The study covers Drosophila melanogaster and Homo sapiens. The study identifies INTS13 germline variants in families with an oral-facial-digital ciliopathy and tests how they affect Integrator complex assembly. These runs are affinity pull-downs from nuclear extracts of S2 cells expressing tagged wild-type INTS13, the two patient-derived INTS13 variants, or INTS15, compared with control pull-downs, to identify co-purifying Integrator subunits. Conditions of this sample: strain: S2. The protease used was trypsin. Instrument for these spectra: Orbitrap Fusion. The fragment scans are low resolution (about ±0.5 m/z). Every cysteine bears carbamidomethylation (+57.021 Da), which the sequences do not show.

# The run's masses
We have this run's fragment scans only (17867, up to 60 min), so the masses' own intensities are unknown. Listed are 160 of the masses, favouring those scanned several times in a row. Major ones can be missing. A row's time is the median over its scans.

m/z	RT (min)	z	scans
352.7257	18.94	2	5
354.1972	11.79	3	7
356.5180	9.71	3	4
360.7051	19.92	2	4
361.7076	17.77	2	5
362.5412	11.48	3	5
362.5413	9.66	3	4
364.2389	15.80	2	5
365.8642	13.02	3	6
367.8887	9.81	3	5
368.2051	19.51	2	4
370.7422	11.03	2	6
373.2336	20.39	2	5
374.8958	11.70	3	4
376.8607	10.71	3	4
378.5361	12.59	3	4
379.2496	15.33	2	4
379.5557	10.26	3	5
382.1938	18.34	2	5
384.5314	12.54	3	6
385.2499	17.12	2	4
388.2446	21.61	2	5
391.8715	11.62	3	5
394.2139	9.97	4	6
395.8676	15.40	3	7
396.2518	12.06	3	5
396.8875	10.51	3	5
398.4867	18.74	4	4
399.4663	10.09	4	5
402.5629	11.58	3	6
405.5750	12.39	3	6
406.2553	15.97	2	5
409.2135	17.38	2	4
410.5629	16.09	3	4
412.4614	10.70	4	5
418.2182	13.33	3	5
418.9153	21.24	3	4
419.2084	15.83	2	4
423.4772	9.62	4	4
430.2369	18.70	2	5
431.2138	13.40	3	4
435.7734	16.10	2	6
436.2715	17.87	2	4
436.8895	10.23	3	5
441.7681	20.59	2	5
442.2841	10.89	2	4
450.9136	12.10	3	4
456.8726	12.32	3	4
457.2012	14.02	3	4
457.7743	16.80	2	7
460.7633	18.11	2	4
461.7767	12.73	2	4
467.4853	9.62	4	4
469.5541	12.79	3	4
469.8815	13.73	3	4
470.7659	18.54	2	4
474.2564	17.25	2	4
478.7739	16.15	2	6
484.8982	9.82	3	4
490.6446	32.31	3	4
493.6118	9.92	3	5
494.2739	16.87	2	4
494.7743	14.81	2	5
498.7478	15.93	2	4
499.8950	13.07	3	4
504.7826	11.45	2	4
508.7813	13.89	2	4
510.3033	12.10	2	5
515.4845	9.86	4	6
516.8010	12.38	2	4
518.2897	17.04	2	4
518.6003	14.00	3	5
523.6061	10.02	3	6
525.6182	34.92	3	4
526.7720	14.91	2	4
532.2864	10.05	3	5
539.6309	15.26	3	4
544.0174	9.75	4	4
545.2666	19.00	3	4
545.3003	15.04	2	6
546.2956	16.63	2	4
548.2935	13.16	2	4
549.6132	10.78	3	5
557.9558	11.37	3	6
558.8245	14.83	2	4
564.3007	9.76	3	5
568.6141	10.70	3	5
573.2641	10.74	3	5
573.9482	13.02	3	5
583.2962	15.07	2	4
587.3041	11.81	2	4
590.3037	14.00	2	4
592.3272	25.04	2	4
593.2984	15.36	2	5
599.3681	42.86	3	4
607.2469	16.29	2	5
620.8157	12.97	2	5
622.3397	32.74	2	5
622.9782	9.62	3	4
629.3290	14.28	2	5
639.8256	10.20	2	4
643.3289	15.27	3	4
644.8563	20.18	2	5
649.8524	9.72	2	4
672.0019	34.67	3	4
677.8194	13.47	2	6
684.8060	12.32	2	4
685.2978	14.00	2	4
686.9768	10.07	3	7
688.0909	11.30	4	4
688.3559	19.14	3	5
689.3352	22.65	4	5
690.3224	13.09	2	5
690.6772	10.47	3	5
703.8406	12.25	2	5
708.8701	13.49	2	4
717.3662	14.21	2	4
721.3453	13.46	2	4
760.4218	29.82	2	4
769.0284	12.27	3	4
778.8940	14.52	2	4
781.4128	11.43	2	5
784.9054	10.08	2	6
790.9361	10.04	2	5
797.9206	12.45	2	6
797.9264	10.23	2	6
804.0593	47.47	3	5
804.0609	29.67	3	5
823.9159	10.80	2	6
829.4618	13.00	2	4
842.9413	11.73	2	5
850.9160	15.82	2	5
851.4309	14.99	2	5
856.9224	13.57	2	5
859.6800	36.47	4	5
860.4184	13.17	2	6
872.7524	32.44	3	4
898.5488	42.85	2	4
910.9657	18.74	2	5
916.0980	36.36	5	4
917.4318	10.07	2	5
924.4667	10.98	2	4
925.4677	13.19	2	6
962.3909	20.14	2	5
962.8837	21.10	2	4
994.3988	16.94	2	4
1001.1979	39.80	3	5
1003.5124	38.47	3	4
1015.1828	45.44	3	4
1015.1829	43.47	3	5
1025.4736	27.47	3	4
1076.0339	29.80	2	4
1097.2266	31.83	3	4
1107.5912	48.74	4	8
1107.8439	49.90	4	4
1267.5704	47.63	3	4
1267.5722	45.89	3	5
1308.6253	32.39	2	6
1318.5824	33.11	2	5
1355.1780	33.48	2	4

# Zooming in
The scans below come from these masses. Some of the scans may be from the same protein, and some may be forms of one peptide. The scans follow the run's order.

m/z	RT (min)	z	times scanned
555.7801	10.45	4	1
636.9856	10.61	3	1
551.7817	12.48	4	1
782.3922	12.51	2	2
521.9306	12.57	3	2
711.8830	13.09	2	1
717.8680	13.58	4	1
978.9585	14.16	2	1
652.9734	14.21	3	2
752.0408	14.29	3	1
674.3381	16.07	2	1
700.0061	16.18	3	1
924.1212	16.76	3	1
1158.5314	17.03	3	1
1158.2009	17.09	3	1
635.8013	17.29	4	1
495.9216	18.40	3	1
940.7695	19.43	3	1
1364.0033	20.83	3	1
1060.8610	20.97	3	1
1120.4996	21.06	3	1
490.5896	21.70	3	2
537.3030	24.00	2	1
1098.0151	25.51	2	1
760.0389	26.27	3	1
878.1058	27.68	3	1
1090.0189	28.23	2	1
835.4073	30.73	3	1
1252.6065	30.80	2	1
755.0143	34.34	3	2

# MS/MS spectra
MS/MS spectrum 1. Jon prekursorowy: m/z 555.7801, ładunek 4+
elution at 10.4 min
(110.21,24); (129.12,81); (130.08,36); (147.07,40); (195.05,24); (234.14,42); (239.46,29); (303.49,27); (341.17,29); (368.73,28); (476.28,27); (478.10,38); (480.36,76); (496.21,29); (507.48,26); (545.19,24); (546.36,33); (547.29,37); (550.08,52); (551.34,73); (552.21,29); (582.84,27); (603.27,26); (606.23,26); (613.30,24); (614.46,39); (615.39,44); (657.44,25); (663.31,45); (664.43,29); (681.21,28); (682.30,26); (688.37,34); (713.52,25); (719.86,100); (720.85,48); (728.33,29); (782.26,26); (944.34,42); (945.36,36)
Annotated peaks: y1+ +K at 147.07 | y2+ +S at 234.14 | y4+ +LE at 476.28 | y5+ +H at 613.30 | y8+ +PPH at 944.34 | y9++ +M[+15.9949] at 546.36 | y12++ +PLH at 719.86 | y12+++ at 480.36 | b2+ +HG at 195.05 | b5+ +SIT at 496.21 | b7+ +QG at 681.21 | b7++ at 341.17 | b8+ +T at 782.26 | y1-H2O+ at 129.12 | b18+++ or b7-H2O+ at 663.31 | precursor-H2O++++ at 551.34
Best hit: HGSITQGTPLHM[+15.9949]PPHHLESK
Confidence: 0.99
Source protein: SANT domain protein SMRTER (Smr, Q9U4I2)

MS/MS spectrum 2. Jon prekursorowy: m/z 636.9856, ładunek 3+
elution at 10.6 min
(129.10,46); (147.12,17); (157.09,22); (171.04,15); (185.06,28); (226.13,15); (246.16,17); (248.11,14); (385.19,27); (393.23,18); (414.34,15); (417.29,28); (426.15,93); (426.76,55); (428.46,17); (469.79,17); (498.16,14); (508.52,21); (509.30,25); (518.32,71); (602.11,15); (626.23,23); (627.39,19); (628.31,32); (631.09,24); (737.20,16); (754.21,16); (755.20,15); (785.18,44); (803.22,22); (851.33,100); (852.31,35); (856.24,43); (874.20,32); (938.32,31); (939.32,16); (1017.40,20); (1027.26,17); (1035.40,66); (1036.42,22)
Annotated peaks: y1+ +K at 147.12 | y2+ +T at 248.11 | y3+ +H at 385.19 | y4+ +I at 498.16 | y5+ +Q at 626.23 | y6+ +Q at 754.21 | y7+ +P at 851.33 | y7++ at 426.15 | y8+ +S at 938.32 | y8++ at 469.79 | y9+ +P at 1035.40 | y9++ at 518.32 | b6+ at 602.11 | b9+ +GGS at 803.22 | b10+ +A at 874.20 | y6-NH3+ at 737.20 | y9-H2O+ at 1017.40 | y9-H2O++ at 509.30 | b9-H2O+ at 785.18 | b9-H2O++ at 393.23 | a2+ at 171.04 | y17++ or b10-H2O+ at 856.24 | y7+ iso1 at 852.31 | y8+ iso1 at 939.32 | y9+ iso1 at 1036.42
Best hit: TPTSQSGGSAPSPQQIHTK
Confidence: 0.99
Source protein: SANT domain protein SMRTER (Smr, Q9U4I2)

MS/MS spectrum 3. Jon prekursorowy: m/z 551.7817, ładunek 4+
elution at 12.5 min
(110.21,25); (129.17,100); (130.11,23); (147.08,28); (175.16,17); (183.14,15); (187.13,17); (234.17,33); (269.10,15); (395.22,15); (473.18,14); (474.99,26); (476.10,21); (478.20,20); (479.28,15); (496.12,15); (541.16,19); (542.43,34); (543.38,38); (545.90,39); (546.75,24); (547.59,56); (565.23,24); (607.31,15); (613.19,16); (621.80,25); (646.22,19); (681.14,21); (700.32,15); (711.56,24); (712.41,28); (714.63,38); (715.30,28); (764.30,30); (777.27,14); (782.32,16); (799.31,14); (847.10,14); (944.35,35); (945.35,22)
Against scan 1, this peptide measures about 15.99 Da lighter. The peaks in common include that scan's b5+, b7+, b8+, y1+, y2+, y5+ and y8+. Moved by the same mass, divided by the ion's charge: scan 1's y12++ to 711.56, y12+++ to 474.99.
Annotated peaks: y1+ +K at 147.08 | y2+ +S at 234.17 | y5+ +HLE at 613.19 | y7+ +PH at 847.10 | y8+ +P at 944.35 | y12++ at 711.56 | y12+++ at 474.99 | b4+ at 395.22 | b5+ +T at 496.12 | b7+ +QG at 681.14 | b8+ +T at 782.32 | b11++ +PLH at 565.23 | y1-H2O+ at 129.17 | b5-H2O+ at 478.20 | b8-H2O+ at 764.30 | b12-H2O++ at 621.80 | y8+ iso1 at 945.35
Best hit: HGSITQGTPLHMPPHHLESK
Confidence: 0.99
Source protein: SANT domain protein SMRTER (Smr, Q9U4I2)

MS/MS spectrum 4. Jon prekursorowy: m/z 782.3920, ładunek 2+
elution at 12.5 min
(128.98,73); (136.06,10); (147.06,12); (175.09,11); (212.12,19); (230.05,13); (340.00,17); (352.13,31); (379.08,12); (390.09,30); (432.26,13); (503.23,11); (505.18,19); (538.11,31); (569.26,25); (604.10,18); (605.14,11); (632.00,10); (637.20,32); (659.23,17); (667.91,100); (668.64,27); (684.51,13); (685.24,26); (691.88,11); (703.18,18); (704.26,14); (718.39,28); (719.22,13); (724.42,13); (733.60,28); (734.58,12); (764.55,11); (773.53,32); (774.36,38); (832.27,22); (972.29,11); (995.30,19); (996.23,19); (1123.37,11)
Annotated peaks: y1+ +R at 175.09 | y4+ +ASG at 390.09 | y5+ +D at 505.18 | y6+ +V at 604.10 | y7+ +V at 703.18 | y7++ at 352.13 | y8+ +E at 832.27 | y9+ +Y at 995.30 | y10+ +Q at 1123.37 | y12++ +PN at 667.91 | y13++ +T at 718.39 | b2+ +KT at 230.05 | b5+ +PNQ at 569.26 | y7-H2O+ at 685.24 | b2-H2O+ at 212.12 | precursor-H2O++ at 773.53 | precursor-NH3++ at 774.36 | immonium Y at 136.06
Best hit: KTPNQYEVVDASGR
Confidence: 0.99
Source protein: SANT domain protein SMRTER (Smr, Q9U4I2)

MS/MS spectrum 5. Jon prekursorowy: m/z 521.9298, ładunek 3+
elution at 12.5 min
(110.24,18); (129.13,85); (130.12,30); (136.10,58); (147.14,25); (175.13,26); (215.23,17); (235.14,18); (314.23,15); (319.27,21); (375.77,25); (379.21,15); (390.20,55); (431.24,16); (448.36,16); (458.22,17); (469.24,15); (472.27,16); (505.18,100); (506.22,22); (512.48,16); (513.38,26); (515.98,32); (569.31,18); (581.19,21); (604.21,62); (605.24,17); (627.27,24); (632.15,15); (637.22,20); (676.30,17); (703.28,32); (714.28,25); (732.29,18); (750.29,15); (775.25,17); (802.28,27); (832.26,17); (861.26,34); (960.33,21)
Same neutral mass as scan 4, in a different charge state and at about the same time. Shared peaks include that scan's b5+, y1+, y4+, y5+, y6+, y7+ and y8+.
Annotated peaks: y1+ +R at 175.13 | y3+ +SG at 319.27 | y4+ +A at 390.20 | y5+ +D at 505.18 | y6+ +V at 604.21 | y7+ +V at 703.28 | y8+ +E at 832.26 | b5+ at 569.31 | b6+ +Y at 732.29 | b7+ +E at 861.26 | b7++ at 431.24 | b8+ +V at 960.33 | b6-H2O+ at 714.28 | precursor-H2O+++ at 515.98 | immonium Y at 136.10 | y5+ iso1 at 506.22 | y6+ iso1 at 605.24
Best hit: KTPNQYEVVDASGR
Confidence: 0.99
Source protein: SANT domain protein SMRTER (Smr, Q9U4I2)

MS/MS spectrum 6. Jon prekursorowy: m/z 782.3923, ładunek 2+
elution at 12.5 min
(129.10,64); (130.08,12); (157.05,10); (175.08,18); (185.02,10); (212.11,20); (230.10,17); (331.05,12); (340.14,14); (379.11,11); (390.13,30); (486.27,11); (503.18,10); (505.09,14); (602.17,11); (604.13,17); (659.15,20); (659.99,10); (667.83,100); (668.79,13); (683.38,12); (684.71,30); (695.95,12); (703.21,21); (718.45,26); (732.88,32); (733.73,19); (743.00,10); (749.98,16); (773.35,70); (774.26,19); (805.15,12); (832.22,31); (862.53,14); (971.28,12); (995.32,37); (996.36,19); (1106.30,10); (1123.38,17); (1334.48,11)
Same precursor as scan 4 and at about the same time. Shared peaks include that scan's y5+, y6+, y7+, y8+, y9+, y10+, y12++ and y13++.
Annotated peaks: y1+ +R at 175.08 | y4+ +ASG at 390.13 | y5+ +D at 505.09 | y6+ +V at 604.13 | y7+ +V at 703.21 | y8+ +E at 832.22 | y9+ +Y at 995.32 | y10+ +Q at 1123.38 | y12+ +PN at 1334.48 | y12++ at 667.83 | y13++ +T at 718.45 | b2+ +KT at 230.10 | y1-H2O+ at 157.05 | y10-NH3+ at 1106.30 | b2-H2O+ at 212.11 | precursor-H2O++ at 773.35 | y9+ iso1 at 996.36
Best hit: KTPNQYEVVDASGR
Confidence: 0.99
Source protein: SANT domain protein SMRTER (Smr, Q9U4I2)

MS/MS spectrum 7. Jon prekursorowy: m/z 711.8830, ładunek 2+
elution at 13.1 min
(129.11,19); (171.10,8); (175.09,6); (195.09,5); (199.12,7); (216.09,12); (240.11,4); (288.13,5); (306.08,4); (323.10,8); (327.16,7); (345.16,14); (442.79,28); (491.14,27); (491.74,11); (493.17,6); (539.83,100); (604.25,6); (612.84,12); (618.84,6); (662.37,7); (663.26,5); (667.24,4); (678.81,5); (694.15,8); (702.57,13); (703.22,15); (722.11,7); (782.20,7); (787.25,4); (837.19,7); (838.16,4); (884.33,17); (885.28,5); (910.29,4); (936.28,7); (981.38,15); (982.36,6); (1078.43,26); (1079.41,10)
Annotated peaks: y1+ +R at 175.09 | y7+ at 787.25 | y8+ +P at 884.33 | y8++ at 442.79 | y9+ +P at 981.38 | y9++ at 491.14 | y10+ +P at 1078.43 | y10++ at 539.83 | y11++ +E at 604.25 | b2+ +SK at 216.09 | b3+ +E at 345.16 | b2-NH3+ at 199.12 | b3-H2O+ at 327.16 | precursor-H2O++ at 702.57 | y8+ iso1 at 885.28 | y9+ iso1 at 982.36 | y10+ iso1 at 1079.41
Best hit: SKEPPPPEISVSR
Confidence: 0.99
Source protein: SANT domain protein SMRTER (Smr, Q9U4I2)

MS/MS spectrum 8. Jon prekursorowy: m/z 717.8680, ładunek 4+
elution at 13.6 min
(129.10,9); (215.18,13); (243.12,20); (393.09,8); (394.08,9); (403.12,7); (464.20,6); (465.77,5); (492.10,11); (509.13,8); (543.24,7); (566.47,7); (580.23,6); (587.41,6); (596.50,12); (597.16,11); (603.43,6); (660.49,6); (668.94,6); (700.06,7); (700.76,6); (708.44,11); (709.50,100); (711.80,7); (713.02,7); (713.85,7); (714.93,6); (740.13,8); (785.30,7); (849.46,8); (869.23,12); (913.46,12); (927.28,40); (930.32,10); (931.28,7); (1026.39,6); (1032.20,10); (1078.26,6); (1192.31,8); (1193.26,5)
Annotated peaks: y4+ at 603.43 | y7+ +AQQ at 930.32 | y7++ at 465.77 | b5+ at 580.23 | b13++ at 785.30 | b14++ +Q at 849.46 | b15++ or y7-NH3+ at 913.46 | y7+ iso1 at 931.28
Best hit: DLTLHHHHHTLVQQQIAQQQHYR
Confidence: 0.90
Source protein: SANT domain protein SMRTER (Smr, Q9U4I2)

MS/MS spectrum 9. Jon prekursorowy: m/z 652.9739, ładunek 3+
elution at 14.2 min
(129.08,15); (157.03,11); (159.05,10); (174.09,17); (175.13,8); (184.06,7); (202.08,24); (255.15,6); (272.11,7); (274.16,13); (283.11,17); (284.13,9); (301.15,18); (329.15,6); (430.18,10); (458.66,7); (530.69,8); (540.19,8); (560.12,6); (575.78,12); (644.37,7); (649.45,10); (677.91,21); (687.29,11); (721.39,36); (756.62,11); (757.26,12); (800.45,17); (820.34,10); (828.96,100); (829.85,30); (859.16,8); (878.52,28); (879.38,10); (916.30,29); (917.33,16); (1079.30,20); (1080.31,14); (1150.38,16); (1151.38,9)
Annotated peaks: y2+ +PR at 272.11 | y4+ +SA at 430.18 | y6+ +KE at 687.29 | y8+ +GD at 859.16 | y9+ +G at 916.30 | y9++ at 458.66 | y10+ +Y at 1079.30 | y10++ at 540.19 | y11+ +A at 1150.38 | y11++ at 575.78 | y12++ +F at 649.45 | y13++ +G at 677.91 | y14++ +S at 721.39 | y15++ +A at 757.26 | y16++ +S at 800.45 | y17++ +G at 828.96 | b2+ +NS at 202.08 | b3+ +V at 301.15 | y1-H2O+ at 157.03 | y2-NH3+ at 255.15 | b2-H2O+ at 184.06 | b3-H2O+ at 283.11 | a2+ at 174.09 | y17-NH3++ or y17-H2O++ at 820.34 | y18++ or b10+ at 878.52 | y9+ iso1 at 917.33 | y10+ iso1 at 1080.31 | y11+ iso1 at 1151.38
Best hit: NSVGSASGFAYGGDKESAPR
Confidence: 0.99
Source protein: SANT domain protein SMRTER (Smr, Q9U4I2)

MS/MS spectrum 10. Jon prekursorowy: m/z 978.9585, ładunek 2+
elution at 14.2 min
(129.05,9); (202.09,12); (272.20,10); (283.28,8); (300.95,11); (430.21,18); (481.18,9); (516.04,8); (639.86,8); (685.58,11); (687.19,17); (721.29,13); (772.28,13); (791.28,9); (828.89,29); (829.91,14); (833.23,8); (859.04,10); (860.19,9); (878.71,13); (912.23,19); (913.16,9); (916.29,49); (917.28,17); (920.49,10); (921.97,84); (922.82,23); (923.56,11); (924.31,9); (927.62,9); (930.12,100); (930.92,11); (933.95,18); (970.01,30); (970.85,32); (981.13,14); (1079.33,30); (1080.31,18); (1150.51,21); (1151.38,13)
Same neutral mass as scan 9, in a different charge state and at about the same time. The peaks in common include that scan's y2+, y4+, y6+, y9+, y10+, y11+, y14++ and y17++.
Annotated peaks: y2+ +PR at 272.20 | y4+ +SA at 430.21 | y6+ +KE at 687.19 | y9+ +GGD at 916.29 | y10+ +Y at 1079.33 | y11+ +A at 1150.51 | y14++ +SGF at 721.29 | y17++ +GSA at 828.89 | y19++ +SV at 921.97 | b2+ +NS at 202.09 | b3+ +V at 300.95 | b6+ +GSA at 516.04 | precursor-H2O++ at 970.01 | precursor-NH3++ at 970.85 | y9+ iso1 at 917.28 | y11+ iso1 at 1151.38
Best hit: NSVGSASGFAYGGDKESAPR
Confidence: 0.99
Source protein: SANT domain protein SMRTER (Smr, Q9U4I2)

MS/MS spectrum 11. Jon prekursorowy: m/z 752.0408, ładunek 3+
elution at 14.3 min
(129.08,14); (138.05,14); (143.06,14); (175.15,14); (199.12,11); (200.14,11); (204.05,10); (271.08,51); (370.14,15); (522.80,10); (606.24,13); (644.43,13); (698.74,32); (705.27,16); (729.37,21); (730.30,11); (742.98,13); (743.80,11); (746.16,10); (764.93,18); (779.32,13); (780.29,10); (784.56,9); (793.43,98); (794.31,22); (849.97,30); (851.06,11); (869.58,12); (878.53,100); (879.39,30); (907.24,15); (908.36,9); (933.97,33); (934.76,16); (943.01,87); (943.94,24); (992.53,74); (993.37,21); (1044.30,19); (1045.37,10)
Annotated peaks: y1+ +R at 175.15 | y5+ at 606.24 | y6+ +V at 705.27 | y8+ +SD at 907.24 | y9+ +H at 1044.30 | y9++ at 522.80 | y13++ at 729.37 | y14++ +A at 764.93 | y15++ +G at 793.43 | y16++ +L at 849.97 | y17++ +G at 878.53 | y18++ +E at 943.01 | y19++ +V at 992.53 | b2+ +AA at 143.06 | b3+ +Q at 271.08 | b4+ +V at 370.14 | y17-H2O++ at 869.58 | y18-H2O++ at 933.97 | b9-H2O+ at 779.32 | precursor-H2O+++ at 746.16 | y8+ iso1 at 908.36 | y9+ iso1 at 1045.37
Best hit: AAQVEGLGAGNELHSDVSESKR
Confidence: 0.99
Source protein: SANT domain protein SMRTER (Smr, Q9U4I2)

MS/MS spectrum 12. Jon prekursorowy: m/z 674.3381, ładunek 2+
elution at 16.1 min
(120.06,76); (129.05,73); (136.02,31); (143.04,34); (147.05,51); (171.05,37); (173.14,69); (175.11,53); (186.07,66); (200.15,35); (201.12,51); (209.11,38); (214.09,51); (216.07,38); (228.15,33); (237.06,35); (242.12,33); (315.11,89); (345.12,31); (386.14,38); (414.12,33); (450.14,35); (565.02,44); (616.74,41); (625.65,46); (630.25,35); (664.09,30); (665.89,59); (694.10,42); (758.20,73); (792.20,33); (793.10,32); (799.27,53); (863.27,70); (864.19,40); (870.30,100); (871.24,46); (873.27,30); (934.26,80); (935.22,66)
Annotated peaks: y1+ +R at 175.11 | y3+ +M[+15.9949]Q at 450.14 | y4+ +D at 565.02 | y5+ +V at 664.09 | y6+ +Q at 792.20 | y7+ +A at 863.27 | y8+ +A at 934.26 | b2+ +SL at 201.12 | b3+ +N at 315.11 | b4+ +V at 414.12 | a2+ at 173.14 | y7+ iso1 at 864.19
Best hit: SLNVAAQVDM[+15.9949]QR
Confidence: 0.99
Source protein: SANT domain protein SMRTER (Smr, Q9U4I2)

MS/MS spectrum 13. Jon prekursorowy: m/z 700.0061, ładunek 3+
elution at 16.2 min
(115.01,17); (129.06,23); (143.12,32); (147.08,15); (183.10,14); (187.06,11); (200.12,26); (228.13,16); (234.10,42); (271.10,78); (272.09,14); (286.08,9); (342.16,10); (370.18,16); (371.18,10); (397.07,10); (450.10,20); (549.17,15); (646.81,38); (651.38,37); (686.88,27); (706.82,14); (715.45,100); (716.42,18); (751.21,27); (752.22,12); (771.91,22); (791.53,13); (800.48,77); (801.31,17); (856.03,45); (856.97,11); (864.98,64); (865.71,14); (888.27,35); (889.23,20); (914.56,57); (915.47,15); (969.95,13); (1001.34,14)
Against scan 11, this peptide measures about 156.10 Da lighter. The peaks in common include that scan's b2+, b3+ and b4+. Shifted by that mass, divided by the ion's charge: that scan's y5+ to 450.10 (y4+ here), y6+ to 549.17 (y5+ here), y8+ to 751.21 (y7+ here), y9+ to 888.27 (y8+ here), y13++ to 651.38 (y12++ here).
Annotated peaks: y1+ +K at 147.08 | y2+ +S at 234.10 | y4+ +SE at 450.10 | y5+ +V at 549.17 | y7+ +SD at 751.21 | y8+ +H at 888.27 | y9+ +L at 1001.34 | y12++ +GNE at 651.38 | y13++ +A at 686.88 | y14++ +G at 715.45 | y15++ +L at 771.91 | y16++ +G at 800.48 | y17++ +E at 864.98 | y18++ +V at 914.56 | b2+ +AA at 143.12 | b3+ +Q at 271.10 | b4+ +V at 370.18 | y1-H2O+ at 129.06 | y16-H2O++ at 791.53 | y17-H2O++ at 856.03 | a2+ at 115.01 | a4+ at 342.16 | y7+ iso1 at 752.22 | y8+ iso1 at 889.23
Best hit: AAQVEGLGAGNELHSDVSESK
Confidence: 0.99
Source protein: SANT domain protein SMRTER (Smr, Q9U4I2)

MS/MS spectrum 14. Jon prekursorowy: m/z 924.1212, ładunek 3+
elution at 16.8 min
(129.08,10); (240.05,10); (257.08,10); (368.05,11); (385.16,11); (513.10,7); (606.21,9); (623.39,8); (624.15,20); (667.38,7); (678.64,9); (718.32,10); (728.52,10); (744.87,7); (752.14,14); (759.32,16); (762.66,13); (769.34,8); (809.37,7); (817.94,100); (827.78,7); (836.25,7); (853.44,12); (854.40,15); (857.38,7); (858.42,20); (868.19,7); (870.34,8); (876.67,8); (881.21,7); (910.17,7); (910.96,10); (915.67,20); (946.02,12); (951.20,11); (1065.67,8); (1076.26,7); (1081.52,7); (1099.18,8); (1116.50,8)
Annotated peaks: y16++ at 769.34 | y17++ +P at 817.94 | y20++ +GGA at 910.96 | y21++ +A at 946.02 | b2+ +[-17.0265]-QQ at 240.05 | b3+ +Q at 368.05 | b5+ +QQ at 624.15 | b6+ +Q at 752.14 | b8+ +QA at 951.20 | b22++ at 1076.26 | y1-H2O+ at 129.08 | y2-H2O+ at 257.08 | y8-NH3+ at 836.25 | b5-H2O+ at 606.21 | y8+ or y18++ at 853.44
Best hit: [-17.0265]-QQQQQQQAGGAPPTSAAGSLPHGTSVQK
Confidence: 0.90
Source protein: SANT domain protein SMRTER (Smr, Q9U4I2)

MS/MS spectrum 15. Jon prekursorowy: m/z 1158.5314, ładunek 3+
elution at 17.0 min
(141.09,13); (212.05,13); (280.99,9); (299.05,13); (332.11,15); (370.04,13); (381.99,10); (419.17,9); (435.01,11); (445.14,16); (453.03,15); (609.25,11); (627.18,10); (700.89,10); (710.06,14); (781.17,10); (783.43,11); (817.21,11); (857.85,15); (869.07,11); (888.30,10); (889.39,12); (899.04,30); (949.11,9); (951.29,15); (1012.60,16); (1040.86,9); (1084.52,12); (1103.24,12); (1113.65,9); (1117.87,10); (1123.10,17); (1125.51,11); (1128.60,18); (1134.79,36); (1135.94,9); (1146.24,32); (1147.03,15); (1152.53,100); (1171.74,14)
Annotated peaks: y3+ +GQK at 332.11 | y4+ +L at 445.14 | y9+ at 951.29 | y17++ at 899.04 | y20++ +AGV at 1012.60 | y21++ +G at 1040.86 | y22++ +S at 1084.52 | y24++ +SS at 1171.74 | y35+++ at 1134.79 | b4+ at 370.04 | b9+ at 817.21 | b10+ +A at 888.30 | b5-H2O+ at 453.03 | b7-H2O+ at 627.18 | precursor-H2O+++ at 1152.53
Best hit: APNSTSSTAANESSSGAGVNTYGHTATTAGNYLGQK via the M+1 peak
Confidence: 0.70
Runners-up: APNSTSSTAAN[+0.9840]ESSSGAGVNTYGHTATTAGNYLGQK, probability 0.10; none of these, probability 0.20
Source protein: SANT domain protein SMRTER (Smr, Q9U4I2)

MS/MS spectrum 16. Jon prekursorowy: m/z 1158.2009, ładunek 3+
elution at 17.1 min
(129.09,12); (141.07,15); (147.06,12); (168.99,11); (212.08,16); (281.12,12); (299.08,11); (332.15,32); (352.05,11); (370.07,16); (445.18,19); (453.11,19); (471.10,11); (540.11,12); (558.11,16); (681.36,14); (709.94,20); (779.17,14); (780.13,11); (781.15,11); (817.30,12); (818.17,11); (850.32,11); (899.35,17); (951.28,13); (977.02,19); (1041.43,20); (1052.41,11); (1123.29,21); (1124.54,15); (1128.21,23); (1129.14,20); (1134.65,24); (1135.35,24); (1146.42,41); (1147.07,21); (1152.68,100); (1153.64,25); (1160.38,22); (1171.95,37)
Annotated peaks: y1+ +K at 147.06 | y3+ +GQ at 332.15 | y4+ +L at 445.18 | y7+ +GNY at 779.17 | y8+ +A at 850.32 | y9+ +T at 951.28 | y10+ +T at 1052.41 | y13++ +HTA at 681.36 | y14++ +G at 709.94 | y19++ at 977.02 | y21++ +GA at 1041.43 | y23++ +SS at 1128.21 | y24++ +S at 1171.95 | y35+++ at 1134.65 | b2+ +AP at 168.99 | b4+ +NS at 370.07 | b5+ +T at 471.10 | b6+ +S at 558.11 | b9+ +STA at 817.30 | b4-H2O+ at 352.05 | b5-H2O+ at 453.11 | b6-H2O+ at 540.11 | a2+ at 141.07 | y1-H2O+ or y2-H2O++ at 129.09
Best hit: APNSTSSTAANESSSGAGVNTYGHTATTAGNYLGQK
Confidence: 0.99
Source protein: SANT domain protein SMRTER (Smr, Q9U4I2)

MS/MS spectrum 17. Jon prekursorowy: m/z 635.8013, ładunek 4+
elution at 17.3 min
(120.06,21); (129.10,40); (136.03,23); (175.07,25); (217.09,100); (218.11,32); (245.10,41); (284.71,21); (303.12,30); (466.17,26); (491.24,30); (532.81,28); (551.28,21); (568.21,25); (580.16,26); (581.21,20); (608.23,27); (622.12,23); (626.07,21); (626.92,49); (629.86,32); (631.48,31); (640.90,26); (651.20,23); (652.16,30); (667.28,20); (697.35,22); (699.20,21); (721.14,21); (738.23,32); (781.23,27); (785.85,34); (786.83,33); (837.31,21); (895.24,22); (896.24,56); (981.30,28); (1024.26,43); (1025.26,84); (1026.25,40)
Annotated peaks: y1+ +R at 175.07 | y2+ +Q at 303.12 | y4+ +HQ at 568.21 | y4++ at 284.71 | y5+ +V at 667.28 | y6+ +A at 738.23 | y7+ +V at 837.31 | b7++ at 466.17 | b10++ +NGL at 608.23 | a1+ at 129.10 | b4+ or y4-NH3+ at 551.28 | precursor-H2O++++ at 631.48 | immonium Y at 136.03
Best hit: RCAYHNENGLIEDMVAVHQQR
Confidence: 0.99
Source protein: SANT domain protein SMRTER (Smr, Q9U4I2)

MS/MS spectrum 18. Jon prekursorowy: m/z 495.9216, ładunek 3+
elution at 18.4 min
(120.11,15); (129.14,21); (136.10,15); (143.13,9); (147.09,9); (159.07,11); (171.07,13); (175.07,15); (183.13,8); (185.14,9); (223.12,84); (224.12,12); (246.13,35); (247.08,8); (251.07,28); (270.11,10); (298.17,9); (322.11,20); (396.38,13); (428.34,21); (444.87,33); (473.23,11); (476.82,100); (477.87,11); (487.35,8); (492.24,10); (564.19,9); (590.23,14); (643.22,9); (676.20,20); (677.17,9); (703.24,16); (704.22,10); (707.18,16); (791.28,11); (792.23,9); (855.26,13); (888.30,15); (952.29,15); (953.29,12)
Annotated peaks: y1+ +R at 175.07 | y2+ +A at 246.13 | y7+ at 855.26 | y7++ at 428.34 | y8+ +P at 952.29 | y8++ at 476.82 | b2+ +SY at 251.07 | b3+ +A at 322.11 | a2+ at 223.12 | immonium Y at 136.10 | y8+ iso1 at 953.29
Best hit: SYAVIPPLM[+15.9949]HDAR
Confidence: 0.99
Source protein: SANT domain protein SMRTER (Smr, Q9U4I2)

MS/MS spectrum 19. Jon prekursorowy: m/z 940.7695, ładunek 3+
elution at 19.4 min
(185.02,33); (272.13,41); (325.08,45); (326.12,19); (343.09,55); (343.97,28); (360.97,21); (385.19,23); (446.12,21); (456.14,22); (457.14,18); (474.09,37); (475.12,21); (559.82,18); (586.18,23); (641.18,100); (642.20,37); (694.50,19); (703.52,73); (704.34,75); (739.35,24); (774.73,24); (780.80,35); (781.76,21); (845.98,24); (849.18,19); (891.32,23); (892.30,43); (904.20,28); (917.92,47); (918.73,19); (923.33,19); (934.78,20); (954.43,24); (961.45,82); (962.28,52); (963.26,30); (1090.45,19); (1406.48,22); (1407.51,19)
Annotated peaks: y15+ at 1406.48 | y15++ at 704.34 | y17++ +PG at 780.80 | b7-H2O+ at 586.18 | a14+ at 1090.45 | precursor-H2O+++ at 934.78 | y15+ iso1 at 1407.51
Best hit: ASTGGDDSGANAGGAAPGSLAATNASIATSGDK
Confidence: 0.60
Runners-up: SCSESWRRLSLDASAVDEEPCLPR, probability 0.15; none of these, probability 0.25
Different peptides fit this precursor.
Source protein: SANT domain protein SMRTER (Smr, Q9U4I2), if the peptide is right

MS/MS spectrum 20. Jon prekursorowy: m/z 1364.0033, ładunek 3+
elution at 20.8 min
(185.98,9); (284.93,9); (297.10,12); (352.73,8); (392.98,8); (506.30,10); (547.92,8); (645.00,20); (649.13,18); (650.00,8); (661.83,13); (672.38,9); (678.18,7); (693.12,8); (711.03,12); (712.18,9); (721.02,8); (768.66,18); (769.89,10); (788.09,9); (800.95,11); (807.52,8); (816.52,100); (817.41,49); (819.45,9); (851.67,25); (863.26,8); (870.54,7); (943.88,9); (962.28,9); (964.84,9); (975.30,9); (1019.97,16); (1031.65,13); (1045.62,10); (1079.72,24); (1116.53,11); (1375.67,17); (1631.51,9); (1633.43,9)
Annotated peaks: y4+ at 506.30 | y5++ +S at 297.10 | y16++ at 816.52 | y19++ +PQA at 964.84 | b6+ at 649.13 | b13++ at 672.38 | b14++ +P at 721.02 | b27++ at 1375.67 | y8-NH3+ at 819.45 | y16-H2O++ at 807.52 | b6+ iso1 at 650.00
Best hit: HSPAQQPGGNQQLPPPPQQSSPQAPPPQGYGVGVSSPYAR via the M+1 peak
Confidence: 0.80
Runners-up: none of these, probability 0.20
Source protein: SANT domain protein SMRTER (Smr, Q9U4I2), if the peptide is right

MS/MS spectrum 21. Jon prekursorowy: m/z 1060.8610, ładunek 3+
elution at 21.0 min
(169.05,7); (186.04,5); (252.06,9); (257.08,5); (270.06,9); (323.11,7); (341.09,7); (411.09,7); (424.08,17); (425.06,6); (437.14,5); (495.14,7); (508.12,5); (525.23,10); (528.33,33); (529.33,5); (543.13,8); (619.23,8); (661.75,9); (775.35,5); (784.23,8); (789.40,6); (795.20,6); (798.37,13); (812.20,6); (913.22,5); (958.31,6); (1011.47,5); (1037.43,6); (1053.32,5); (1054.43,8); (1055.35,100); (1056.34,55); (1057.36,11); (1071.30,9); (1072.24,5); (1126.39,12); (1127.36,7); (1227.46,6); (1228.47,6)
Annotated peaks: y7+ at 619.23 | y10+ +PEI at 958.31 | y11+ +P at 1055.35 | y11++ at 528.33 | y12+ +A at 1126.39 | y13+ +T at 1227.46 | b2+ +NA at 186.04 | b3+ +A at 257.08 | b7+ at 543.13 | b10+ +PTA at 812.20 | b11+ +T at 913.22 | b13+ +GT at 1071.30 | y11-H2O+ at 1037.43 | b5-H2O+ at 411.09 | b7-H2O+ at 525.23 | b10-NH3+ at 795.20 | b13-H2O+ at 1053.32 | b19-H2O++ at 798.37 | a10+ or y17++ at 784.23 | b25-H2O++ or b13-NH3+ at 1054.43 | y11+ iso1 at 1056.34 | b13+ iso1 at 1072.24 | y12+ iso1 at 1127.36 | y13+ iso1 at 1228.47
Best hit: NAATAGGPTATGTPTAATTPATATAPPEISAGGEAK
Confidence: 0.90
Source protein: SANT domain protein SMRTER (Smr, Q9U4I2)

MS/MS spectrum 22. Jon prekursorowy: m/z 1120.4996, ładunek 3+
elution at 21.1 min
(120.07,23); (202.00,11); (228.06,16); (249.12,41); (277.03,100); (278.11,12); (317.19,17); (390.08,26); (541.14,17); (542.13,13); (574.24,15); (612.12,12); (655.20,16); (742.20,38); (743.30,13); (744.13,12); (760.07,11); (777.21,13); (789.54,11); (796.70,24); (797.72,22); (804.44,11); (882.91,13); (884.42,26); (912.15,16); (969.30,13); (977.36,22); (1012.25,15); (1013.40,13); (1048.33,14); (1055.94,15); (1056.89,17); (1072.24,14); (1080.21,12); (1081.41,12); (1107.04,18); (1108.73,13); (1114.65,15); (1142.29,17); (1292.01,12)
Annotated peaks: y3+ +GLK at 317.19 | y5+ +SH at 541.14 | y6+ +N at 655.20 | y7+ +S at 742.20 | y9+ +NI at 969.30 | y19++ at 977.36 | y21++ +SA at 1056.89 | y22++ +T at 1107.04 | y23++ +A at 1142.29 | y27++ at 1292.01 | b2+ +FE at 277.03 | b3+ +L at 390.08 | b7+ at 777.21 | a2+ at 249.12 | a11+ at 1048.33 | precursor-H2O+++ at 1114.65 | y7+ iso1 at 743.30
Best hit: FELNSGEAGGNATSAMTN[+0.9840]SSTSGSMNISNSHGLK
Confidence: 0.25
Runners-up: FELNSGEAGGNATSAMTNSSTSGSMNISN[+0.9840]SHGLK, probability 0.25; FELNSGEAGGNATSAMTNSSTSGSMN[+0.9840]ISNSHGLK, probability 0.20; FELNSGEAGGN[+0.9840]ATSAMTNSSTSGSMNISNSHGLK, probability 0.10; none of these, probability 0.20
Source protein: SANT domain protein SMRTER (Smr, Q9U4I2), if the peptide is right

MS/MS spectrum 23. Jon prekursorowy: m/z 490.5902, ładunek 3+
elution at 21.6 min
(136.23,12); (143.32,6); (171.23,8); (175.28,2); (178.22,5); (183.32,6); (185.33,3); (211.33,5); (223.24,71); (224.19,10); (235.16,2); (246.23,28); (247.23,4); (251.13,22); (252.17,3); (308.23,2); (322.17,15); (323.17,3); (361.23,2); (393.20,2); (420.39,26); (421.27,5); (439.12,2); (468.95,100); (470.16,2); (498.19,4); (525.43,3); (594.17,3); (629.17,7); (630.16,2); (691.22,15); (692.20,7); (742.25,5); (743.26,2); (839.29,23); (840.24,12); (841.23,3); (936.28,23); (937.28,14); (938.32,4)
Relative to scan 18, the neutral mass is about 15.99 Da lighter. The peaks in common include scan 18's b2+, b3+ and y2+. Moved by the same mass, divided by the ion's charge: scan 18's y7+ to 839.29, y7++ to 420.39, y8+ to 936.28, y8++ to 468.95.
Annotated peaks: y2+ +AR at 246.23 | y3+ +D at 361.23 | y4+ +H at 498.19 | y5+ +M at 629.17 | y6+ +L at 742.25 | y7+ +P at 839.29 | y7++ at 420.39 | y8+ +P at 936.28 | y8++ at 468.95 | y9++ +I at 525.43 | b2+ +SY at 251.13 | b3+ +A at 322.17 | a2+ at 223.24 | immonium Y at 136.23 | y5+ iso1 at 630.16 | y6+ iso1 at 743.26 | y7+ iso1 at 840.24 | y8+ iso1 at 937.28
Best hit: SYAVIPPLMHDAR
Confidence: 0.99
Source protein: SANT domain protein SMRTER (Smr, Q9U4I2)

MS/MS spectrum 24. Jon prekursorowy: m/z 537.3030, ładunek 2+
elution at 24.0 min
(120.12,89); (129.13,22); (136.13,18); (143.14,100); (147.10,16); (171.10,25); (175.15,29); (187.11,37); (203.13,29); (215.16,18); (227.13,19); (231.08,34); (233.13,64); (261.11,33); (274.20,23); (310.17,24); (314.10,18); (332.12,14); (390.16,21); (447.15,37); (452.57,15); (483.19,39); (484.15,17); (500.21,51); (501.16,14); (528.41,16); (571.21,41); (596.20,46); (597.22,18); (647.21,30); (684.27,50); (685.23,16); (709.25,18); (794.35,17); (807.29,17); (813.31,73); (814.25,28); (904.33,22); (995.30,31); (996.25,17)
Annotated peaks: y1+ +R at 175.15 | y2+ +V at 274.20 | y4+ +PE at 500.21 | y5+ +A at 571.21 | y6+ +L at 684.27 | y7+ +E at 813.31 | b2+ +LF at 261.11 | b3+ +E at 390.16 | a2+ at 233.13 | precursor-H2O++ at 528.41 | immonium F at 120.12 | y4+ iso1 at 501.16 | y6+ iso1 at 685.23 | y7+ iso1 at 814.25
Best hit: LFELAPEVR
Confidence: 0.99
Source protein: SANT domain protein SMRTER (Smr, Q9U4I2)

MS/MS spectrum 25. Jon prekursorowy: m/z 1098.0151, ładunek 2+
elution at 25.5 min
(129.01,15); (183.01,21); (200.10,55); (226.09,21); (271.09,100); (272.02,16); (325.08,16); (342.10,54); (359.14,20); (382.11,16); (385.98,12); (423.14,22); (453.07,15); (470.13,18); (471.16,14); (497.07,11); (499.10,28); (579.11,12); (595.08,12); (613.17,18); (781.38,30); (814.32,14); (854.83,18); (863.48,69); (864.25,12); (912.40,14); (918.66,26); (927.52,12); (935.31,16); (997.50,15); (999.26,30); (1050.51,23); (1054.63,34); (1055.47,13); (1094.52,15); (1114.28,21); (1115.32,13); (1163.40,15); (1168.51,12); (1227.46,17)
Annotated peaks: y3+ +M[+15.9949]TR at 423.14 | y5+ +GV at 579.11 | y7+ +TT at 781.38 | y8+ +M at 912.40 | y9+ +S at 999.26 | y10+ +D at 1114.28 | y11+ +I at 1227.46 | y15++ at 863.48 | y16++ +Q at 927.52 | b2+ +AQ at 200.10 | b3+ +A at 271.09 | b4+ +A at 342.10 | b5+ +Q at 470.13 | b2-NH3+ at 183.01 | b4-NH3+ at 325.08 | b5-NH3+ at 453.07 | a11+ at 1168.51 | y10+ iso1 at 1115.32
Best hit: AQAAQPQCIIDSMTTGVM[+15.9949]TR
Confidence: 0.99
Source protein: SANT domain protein SMRTER (Smr, Q9U4I2)

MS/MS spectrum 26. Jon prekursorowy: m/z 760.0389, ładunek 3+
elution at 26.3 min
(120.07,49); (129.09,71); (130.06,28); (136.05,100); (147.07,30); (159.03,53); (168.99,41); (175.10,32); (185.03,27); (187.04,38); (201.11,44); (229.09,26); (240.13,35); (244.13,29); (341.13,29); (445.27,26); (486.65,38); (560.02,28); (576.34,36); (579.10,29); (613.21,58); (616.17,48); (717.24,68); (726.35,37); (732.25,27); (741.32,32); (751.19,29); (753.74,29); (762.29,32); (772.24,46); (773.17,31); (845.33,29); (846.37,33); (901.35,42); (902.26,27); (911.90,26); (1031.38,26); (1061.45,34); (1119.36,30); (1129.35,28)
Annotated peaks: y1+ +R at 175.10 | y6+ at 717.24 | y8+ +PS at 901.35 | y12+ at 1129.35 | b19-H2O++ at 772.24 | immonium F at 120.07 | y8+ iso1 at 902.26
Best hit: MFAGNVVTGSGGAGGGGPSPGQFLR
Confidence: 0.60
Runners-up: none of these, probability 0.40
Source protein: SANT domain protein SMRTER (Smr, Q9U4I2), if the peptide is right

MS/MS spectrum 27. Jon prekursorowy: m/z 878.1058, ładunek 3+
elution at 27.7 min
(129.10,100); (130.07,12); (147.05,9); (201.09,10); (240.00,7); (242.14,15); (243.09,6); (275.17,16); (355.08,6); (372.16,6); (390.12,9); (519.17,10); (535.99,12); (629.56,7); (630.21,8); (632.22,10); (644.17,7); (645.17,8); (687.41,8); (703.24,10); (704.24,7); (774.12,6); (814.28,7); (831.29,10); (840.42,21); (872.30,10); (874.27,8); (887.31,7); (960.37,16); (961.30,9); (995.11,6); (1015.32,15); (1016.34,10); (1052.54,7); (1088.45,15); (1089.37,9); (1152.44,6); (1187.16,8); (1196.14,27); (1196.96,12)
Annotated peaks: y1+ +K at 147.05 | y2+ +K at 275.17 | y3+ +D at 390.12 | y4+ +E at 519.17 | y5+ +L at 632.22 | y6+ +A at 703.24 | y7+ +Q at 831.29 | y8+ +E at 960.37 | y9+ +Q at 1088.45 | y12++ +DGL at 687.41 | y15++ +EIM at 874.27 | y17++ +LE at 995.11 | y18++ +D at 1052.54 | y20++ +EA at 1152.44 | y21++ +S at 1196.14 | y22+++ +K at 840.42 | b2+ +IK at 242.14 | b6+ at 644.17 | b9+ +LEE at 1015.32 | y1-H2O+ at 129.10 | y3-H2O+ at 372.16 | y7-NH3+ at 814.28 | y21-H2O++ at 1187.16 | b11++ or y11++ at 630.21 | precursor-H2O+++ at 872.30 | y8+ iso1 at 961.30 | b9+ iso1 at 1016.34 | y9+ iso1 at 1089.37
Best hit: IKSEADLEEIMDGLQEQALEDKK
Confidence: 0.99
Source protein: SANT domain protein SMRTER (Smr, Q9U4I2)

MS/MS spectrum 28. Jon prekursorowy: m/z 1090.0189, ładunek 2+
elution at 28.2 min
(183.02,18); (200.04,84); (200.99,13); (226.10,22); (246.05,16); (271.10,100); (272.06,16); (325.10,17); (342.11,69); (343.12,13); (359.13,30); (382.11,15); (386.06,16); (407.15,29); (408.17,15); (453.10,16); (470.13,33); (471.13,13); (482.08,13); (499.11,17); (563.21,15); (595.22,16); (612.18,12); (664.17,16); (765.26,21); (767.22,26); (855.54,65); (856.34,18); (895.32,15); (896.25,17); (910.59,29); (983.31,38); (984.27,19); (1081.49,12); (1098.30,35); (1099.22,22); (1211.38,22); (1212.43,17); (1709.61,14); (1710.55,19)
Compared with scan 25, this peptide measures about 15.99 Da lighter. Shared peaks include that scan's b2+, b3+, b4+ and b5+. Moved by the same mass: scan 25's y3+ to 407.15, y5+ to 563.21, y7+ to 765.26, y8+ to 896.25, y9+ to 983.31.
Annotated peaks: y3+ +MTR at 407.15 | y5+ +GV at 563.21 | y6+ +T at 664.17 | y7+ +T at 765.26 | y8+ +M at 896.25 | y9+ +S at 983.31 | y10+ +D at 1098.30 | y11+ +I at 1211.38 | y15+ at 1709.61 | y15++ at 855.54 | b2+ +AQ at 200.04 | b3+ +A at 271.10 | b4+ +A at 342.11 | b5+ +Q at 470.13 | y16-H2O++ at 910.59 | b2-NH3+ at 183.02 | b4-NH3+ at 325.10 | b5-NH3+ at 453.10 | b5+ iso1 at 471.13 | y9+ iso1 at 984.27 | y10+ iso1 at 1099.22 | y11+ iso1 at 1212.43
Best hit: AQAAQPQCIIDSMTTGVMTR
Confidence: 0.99
Source protein: SANT domain protein SMRTER (Smr, Q9U4I2)

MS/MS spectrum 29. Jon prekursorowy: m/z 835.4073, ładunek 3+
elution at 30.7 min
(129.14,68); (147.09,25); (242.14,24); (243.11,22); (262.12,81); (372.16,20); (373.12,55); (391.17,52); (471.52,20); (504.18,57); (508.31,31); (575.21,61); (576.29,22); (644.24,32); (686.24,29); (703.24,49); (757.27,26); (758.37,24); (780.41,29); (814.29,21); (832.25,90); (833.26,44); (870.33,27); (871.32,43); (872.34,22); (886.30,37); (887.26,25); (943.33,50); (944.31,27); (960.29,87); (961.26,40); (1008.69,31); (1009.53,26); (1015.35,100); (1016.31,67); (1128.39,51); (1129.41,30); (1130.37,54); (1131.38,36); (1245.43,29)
Compared with scan 27, the neutral mass is about 128.10 Da lighter. The peaks in common include scan 27's b2+, b6+, b9+ and y1+. Shifted by that mass: scan 27's y3+ to 262.12 (y2+ here), y4+ to 391.17 (y3+ here), y5+ to 504.18 (y4+ here), y6+ to 575.21 (y5+ here), y7+ to 703.24 (y6+ here).
Annotated peaks: y1+ +K at 147.09 | y2+ +D at 262.12 | y3+ +E at 391.17 | y4+ +L at 504.18 | y5+ +A at 575.21 | y6+ +Q at 703.24 | y7+ +E at 832.25 | y8+ +Q at 960.29 | y10+ +GL at 1130.37 | y11+ +D at 1245.43 | b2+ +IK at 242.14 | b6+ at 644.24 | b7+ +L at 757.27 | b8+ +E at 886.30 | b9+ +E at 1015.35 | b9++ at 508.31 | b10+ +I at 1128.39 | y6-NH3+ at 686.24 | y7-H2O+ at 814.29 | y8-NH3+ at 943.33 | y5+ iso1 at 576.29 | y7+ iso1 at 833.26 | b8+ iso1 at 887.26 | y8-NH3+ iso1 at 944.31 | y8+ iso1 at 961.26 | b9+ iso1 at 1016.31 | b10+ iso1 at 1129.41 | y10+ iso1 at 1131.38
Best hit: IKSEADLEEIMDGLQEQALEDK
Confidence: 0.99
Source protein: SANT domain protein SMRTER (Smr, Q9U4I2)

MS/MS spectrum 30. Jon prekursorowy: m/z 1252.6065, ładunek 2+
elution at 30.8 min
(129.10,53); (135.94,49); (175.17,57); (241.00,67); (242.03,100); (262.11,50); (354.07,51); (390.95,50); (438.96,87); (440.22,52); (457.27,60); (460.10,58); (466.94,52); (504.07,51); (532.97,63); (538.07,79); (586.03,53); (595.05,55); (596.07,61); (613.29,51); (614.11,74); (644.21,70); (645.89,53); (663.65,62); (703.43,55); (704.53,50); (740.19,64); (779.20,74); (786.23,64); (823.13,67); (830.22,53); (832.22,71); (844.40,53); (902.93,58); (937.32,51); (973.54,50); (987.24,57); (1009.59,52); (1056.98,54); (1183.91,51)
Same neutral mass as scan 29, in a different charge state and at about the same time. The peaks in common include that scan's b2+, b6+, y2+, y3+, y4+, y6+ and y7+.
Annotated peaks: y2+ +DK at 262.11 | y3+ +E at 390.95 | y4+ +L at 504.07 | y6+ +QA at 703.43 | y7+ +E at 832.22 | b2+ +IK at 242.03 | b6+ at 644.21 | b4-H2O+ at 440.22 | b7-NH3+ at 740.19
Best hit: IKSEADLEEIMDGLQEQALEDK
Confidence: 0.90
Source protein: SANT domain protein SMRTER (Smr, Q9U4I2)

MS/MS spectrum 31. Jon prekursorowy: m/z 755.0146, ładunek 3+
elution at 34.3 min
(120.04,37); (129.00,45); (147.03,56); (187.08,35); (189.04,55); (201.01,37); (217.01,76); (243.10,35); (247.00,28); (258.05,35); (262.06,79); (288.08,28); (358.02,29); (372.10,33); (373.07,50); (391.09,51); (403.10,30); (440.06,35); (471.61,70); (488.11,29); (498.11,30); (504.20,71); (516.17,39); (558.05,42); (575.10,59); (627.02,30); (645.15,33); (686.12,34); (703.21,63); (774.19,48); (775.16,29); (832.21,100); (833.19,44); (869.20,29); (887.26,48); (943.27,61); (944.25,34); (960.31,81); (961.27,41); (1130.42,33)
Compared with scan 30, the neutral mass is about 241.18 Da lighter. Shared peaks include scan 30's y2+, y3+, y4+, y6+ and y7+. Moved by the same mass: scan 30's b6+ to 403.10 (b4+ here).
Annotated peaks: y1+ +K at 147.03 | y2+ +D at 262.06 | y3+ +E at 391.09 | y4+ +L at 504.20 | y5+ +A at 575.10 | y6+ +Q at 703.21 | y7+ +E at 832.21 | y8+ +Q at 960.31 | y10+ +GL at 1130.42 | b2+ +SE at 217.01 | b4+ +AD at 403.10 | b5+ +L at 516.17 | b6+ +E at 645.15 | b7+ +E at 774.19 | b8+ +I at 887.26 | y1-H2O+ at 129.00 | b5-H2O+ at 498.11 | b6-H2O+ at 627.02 | b8-H2O+ at 869.20 | a2+ at 189.04 | a5+ at 488.11 | b3+ or y5++ at 288.08 | b7+ iso1 at 775.16 | y7+ iso1 at 833.19 | y8+ iso1 at 961.27
Best hit: SEADLEEIMDGLQEQALEDK
Confidence: 0.99
Source protein: SANT domain protein SMRTER (Smr, Q9U4I2)

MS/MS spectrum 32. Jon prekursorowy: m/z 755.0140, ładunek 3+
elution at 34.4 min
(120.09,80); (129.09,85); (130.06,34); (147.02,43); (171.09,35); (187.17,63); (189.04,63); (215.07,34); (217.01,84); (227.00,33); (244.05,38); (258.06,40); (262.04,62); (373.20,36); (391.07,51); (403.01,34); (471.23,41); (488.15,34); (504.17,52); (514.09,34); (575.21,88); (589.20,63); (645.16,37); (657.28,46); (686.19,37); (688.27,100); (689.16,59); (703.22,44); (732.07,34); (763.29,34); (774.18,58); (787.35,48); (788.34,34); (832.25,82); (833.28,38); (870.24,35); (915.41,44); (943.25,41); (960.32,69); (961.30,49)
The same precursor as scan 31 and at about the same time. The peaks in common include scan 31's y1+, y2+, y3+, y4+, y5+, y6+, y7+ and y8+.
Annotated peaks: y1+ +K at 147.02 | y2+ +D at 262.04 | y3+ +E at 391.07 | y4+ +L at 504.17 | y5+ +A at 575.21 | y6+ +Q at 703.22 | y7+ +E at 832.25 | y8+ +Q at 960.32 | b2+ +SE at 217.01 | b4+ +AD at 403.01 | b6+ +LE at 645.16 | b7+ +E at 774.18 | a2+ at 189.04 | y7+ iso1 at 833.28 | y8+ iso1 at 961.30
Best hit: SEADLEEIMDGLQEQALEDK
Confidence: 0.99
Source protein: SANT domain protein SMRTER (Smr, Q9U4I2)

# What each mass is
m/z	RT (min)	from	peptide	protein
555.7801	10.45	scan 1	HGSITQGTPLHM[+15.9949]PPHHLESK	Smr
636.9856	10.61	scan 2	TPTSQSGGSAPSPQQIHTK	Smr
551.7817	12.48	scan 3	HGSITQGTPLHMPPHHLESK	Smr
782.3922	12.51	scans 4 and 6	KTPNQYEVVDASGR	Smr
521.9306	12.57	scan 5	KTPNQYEVVDASGR	Smr
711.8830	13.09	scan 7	SKEPPPPEISVSR	Smr
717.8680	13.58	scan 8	DLTLHHHHHTLVQQQIAQQQHYR	Smr
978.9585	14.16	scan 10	NSVGSASGFAYGGDKESAPR	Smr
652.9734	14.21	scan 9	NSVGSASGFAYGGDKESAPR	Smr
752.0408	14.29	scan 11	AAQVEGLGAGNELHSDVSESKR	Smr
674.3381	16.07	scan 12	SLNVAAQVDM[+15.9949]QR	Smr
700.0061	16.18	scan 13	AAQVEGLGAGNELHSDVSESK	Smr
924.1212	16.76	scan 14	[-17.0265]-QQQQQQQAGGAPPTSAAGSLPHGTSVQK	Smr
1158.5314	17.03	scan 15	APNSTSSTAANESSSGAGVNTYGHTATTAGNYLGQK via the M+1 peak (modification uncertain)	Smr
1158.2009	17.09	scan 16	APNSTSSTAANESSSGAGVNTYGHTATTAGNYLGQK	Smr
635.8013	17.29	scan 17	RCAYHNENGLIEDMVAVHQQR	Smr
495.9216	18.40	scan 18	SYAVIPPLM[+15.9949]HDAR	Smr
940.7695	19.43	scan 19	ASTGGDDSGANAGGAAPGSLAATNASIATSGDK (uncertain)	Smr, if the peptide is right
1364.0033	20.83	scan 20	HSPAQQPGGNQQLPPPPQQSSPQAPPPQGYGVGVSSPYAR via the M+1 peak (uncertain)	Smr, if the peptide is right
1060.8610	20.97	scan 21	NAATAGGPTATGTPTAATTPATATAPPEISAGGEAK	Smr
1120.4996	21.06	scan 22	FELNSGEAGGNATSAMTN[+0.9840]SSTSGSMNISNSHGLK (only a guess)	Smr, if the peptide is right
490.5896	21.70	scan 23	SYAVIPPLMHDAR	Smr
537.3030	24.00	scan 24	LFELAPEVR	Smr
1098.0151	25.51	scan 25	AQAAQPQCIIDSMTTGVM[+15.9949]TR	Smr
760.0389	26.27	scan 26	MFAGNVVTGSGGAGGGGPSPGQFLR (uncertain)	Smr, if the peptide is right
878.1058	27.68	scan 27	IKSEADLEEIMDGLQEQALEDKK	Smr
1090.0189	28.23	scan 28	AQAAQPQCIIDSMTTGVMTR	Smr
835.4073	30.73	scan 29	IKSEADLEEIMDGLQEQALEDK	Smr
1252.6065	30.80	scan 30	IKSEADLEEIMDGLQEQALEDK	Smr
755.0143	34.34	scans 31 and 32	SEADLEEIMDGLQEQALEDK	Smr

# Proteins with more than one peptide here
- Scans 1, 2, 3, 4, 5, 6, 7, 8, 9, 10, 11, 12, 13, 14, 15, 16, 17, 18, 21, 23, 24, 25, 27, 28, 29, 30, 31 and 32: 19 peptides of SANT domain protein SMRTER (Smr, Q9U4I2). These scans cover residues 805-827, 830-842, 845-865, 938-957, 1092-1127, 1302-1337, 1340-1361, 1572-1580, 1924-1951, 2361-2380, 2502-2521, 2658-2692, 2990-3008 and 3278-3304 of its 3469 residues. Scans 19, 20, 22 and 26 may belong here too.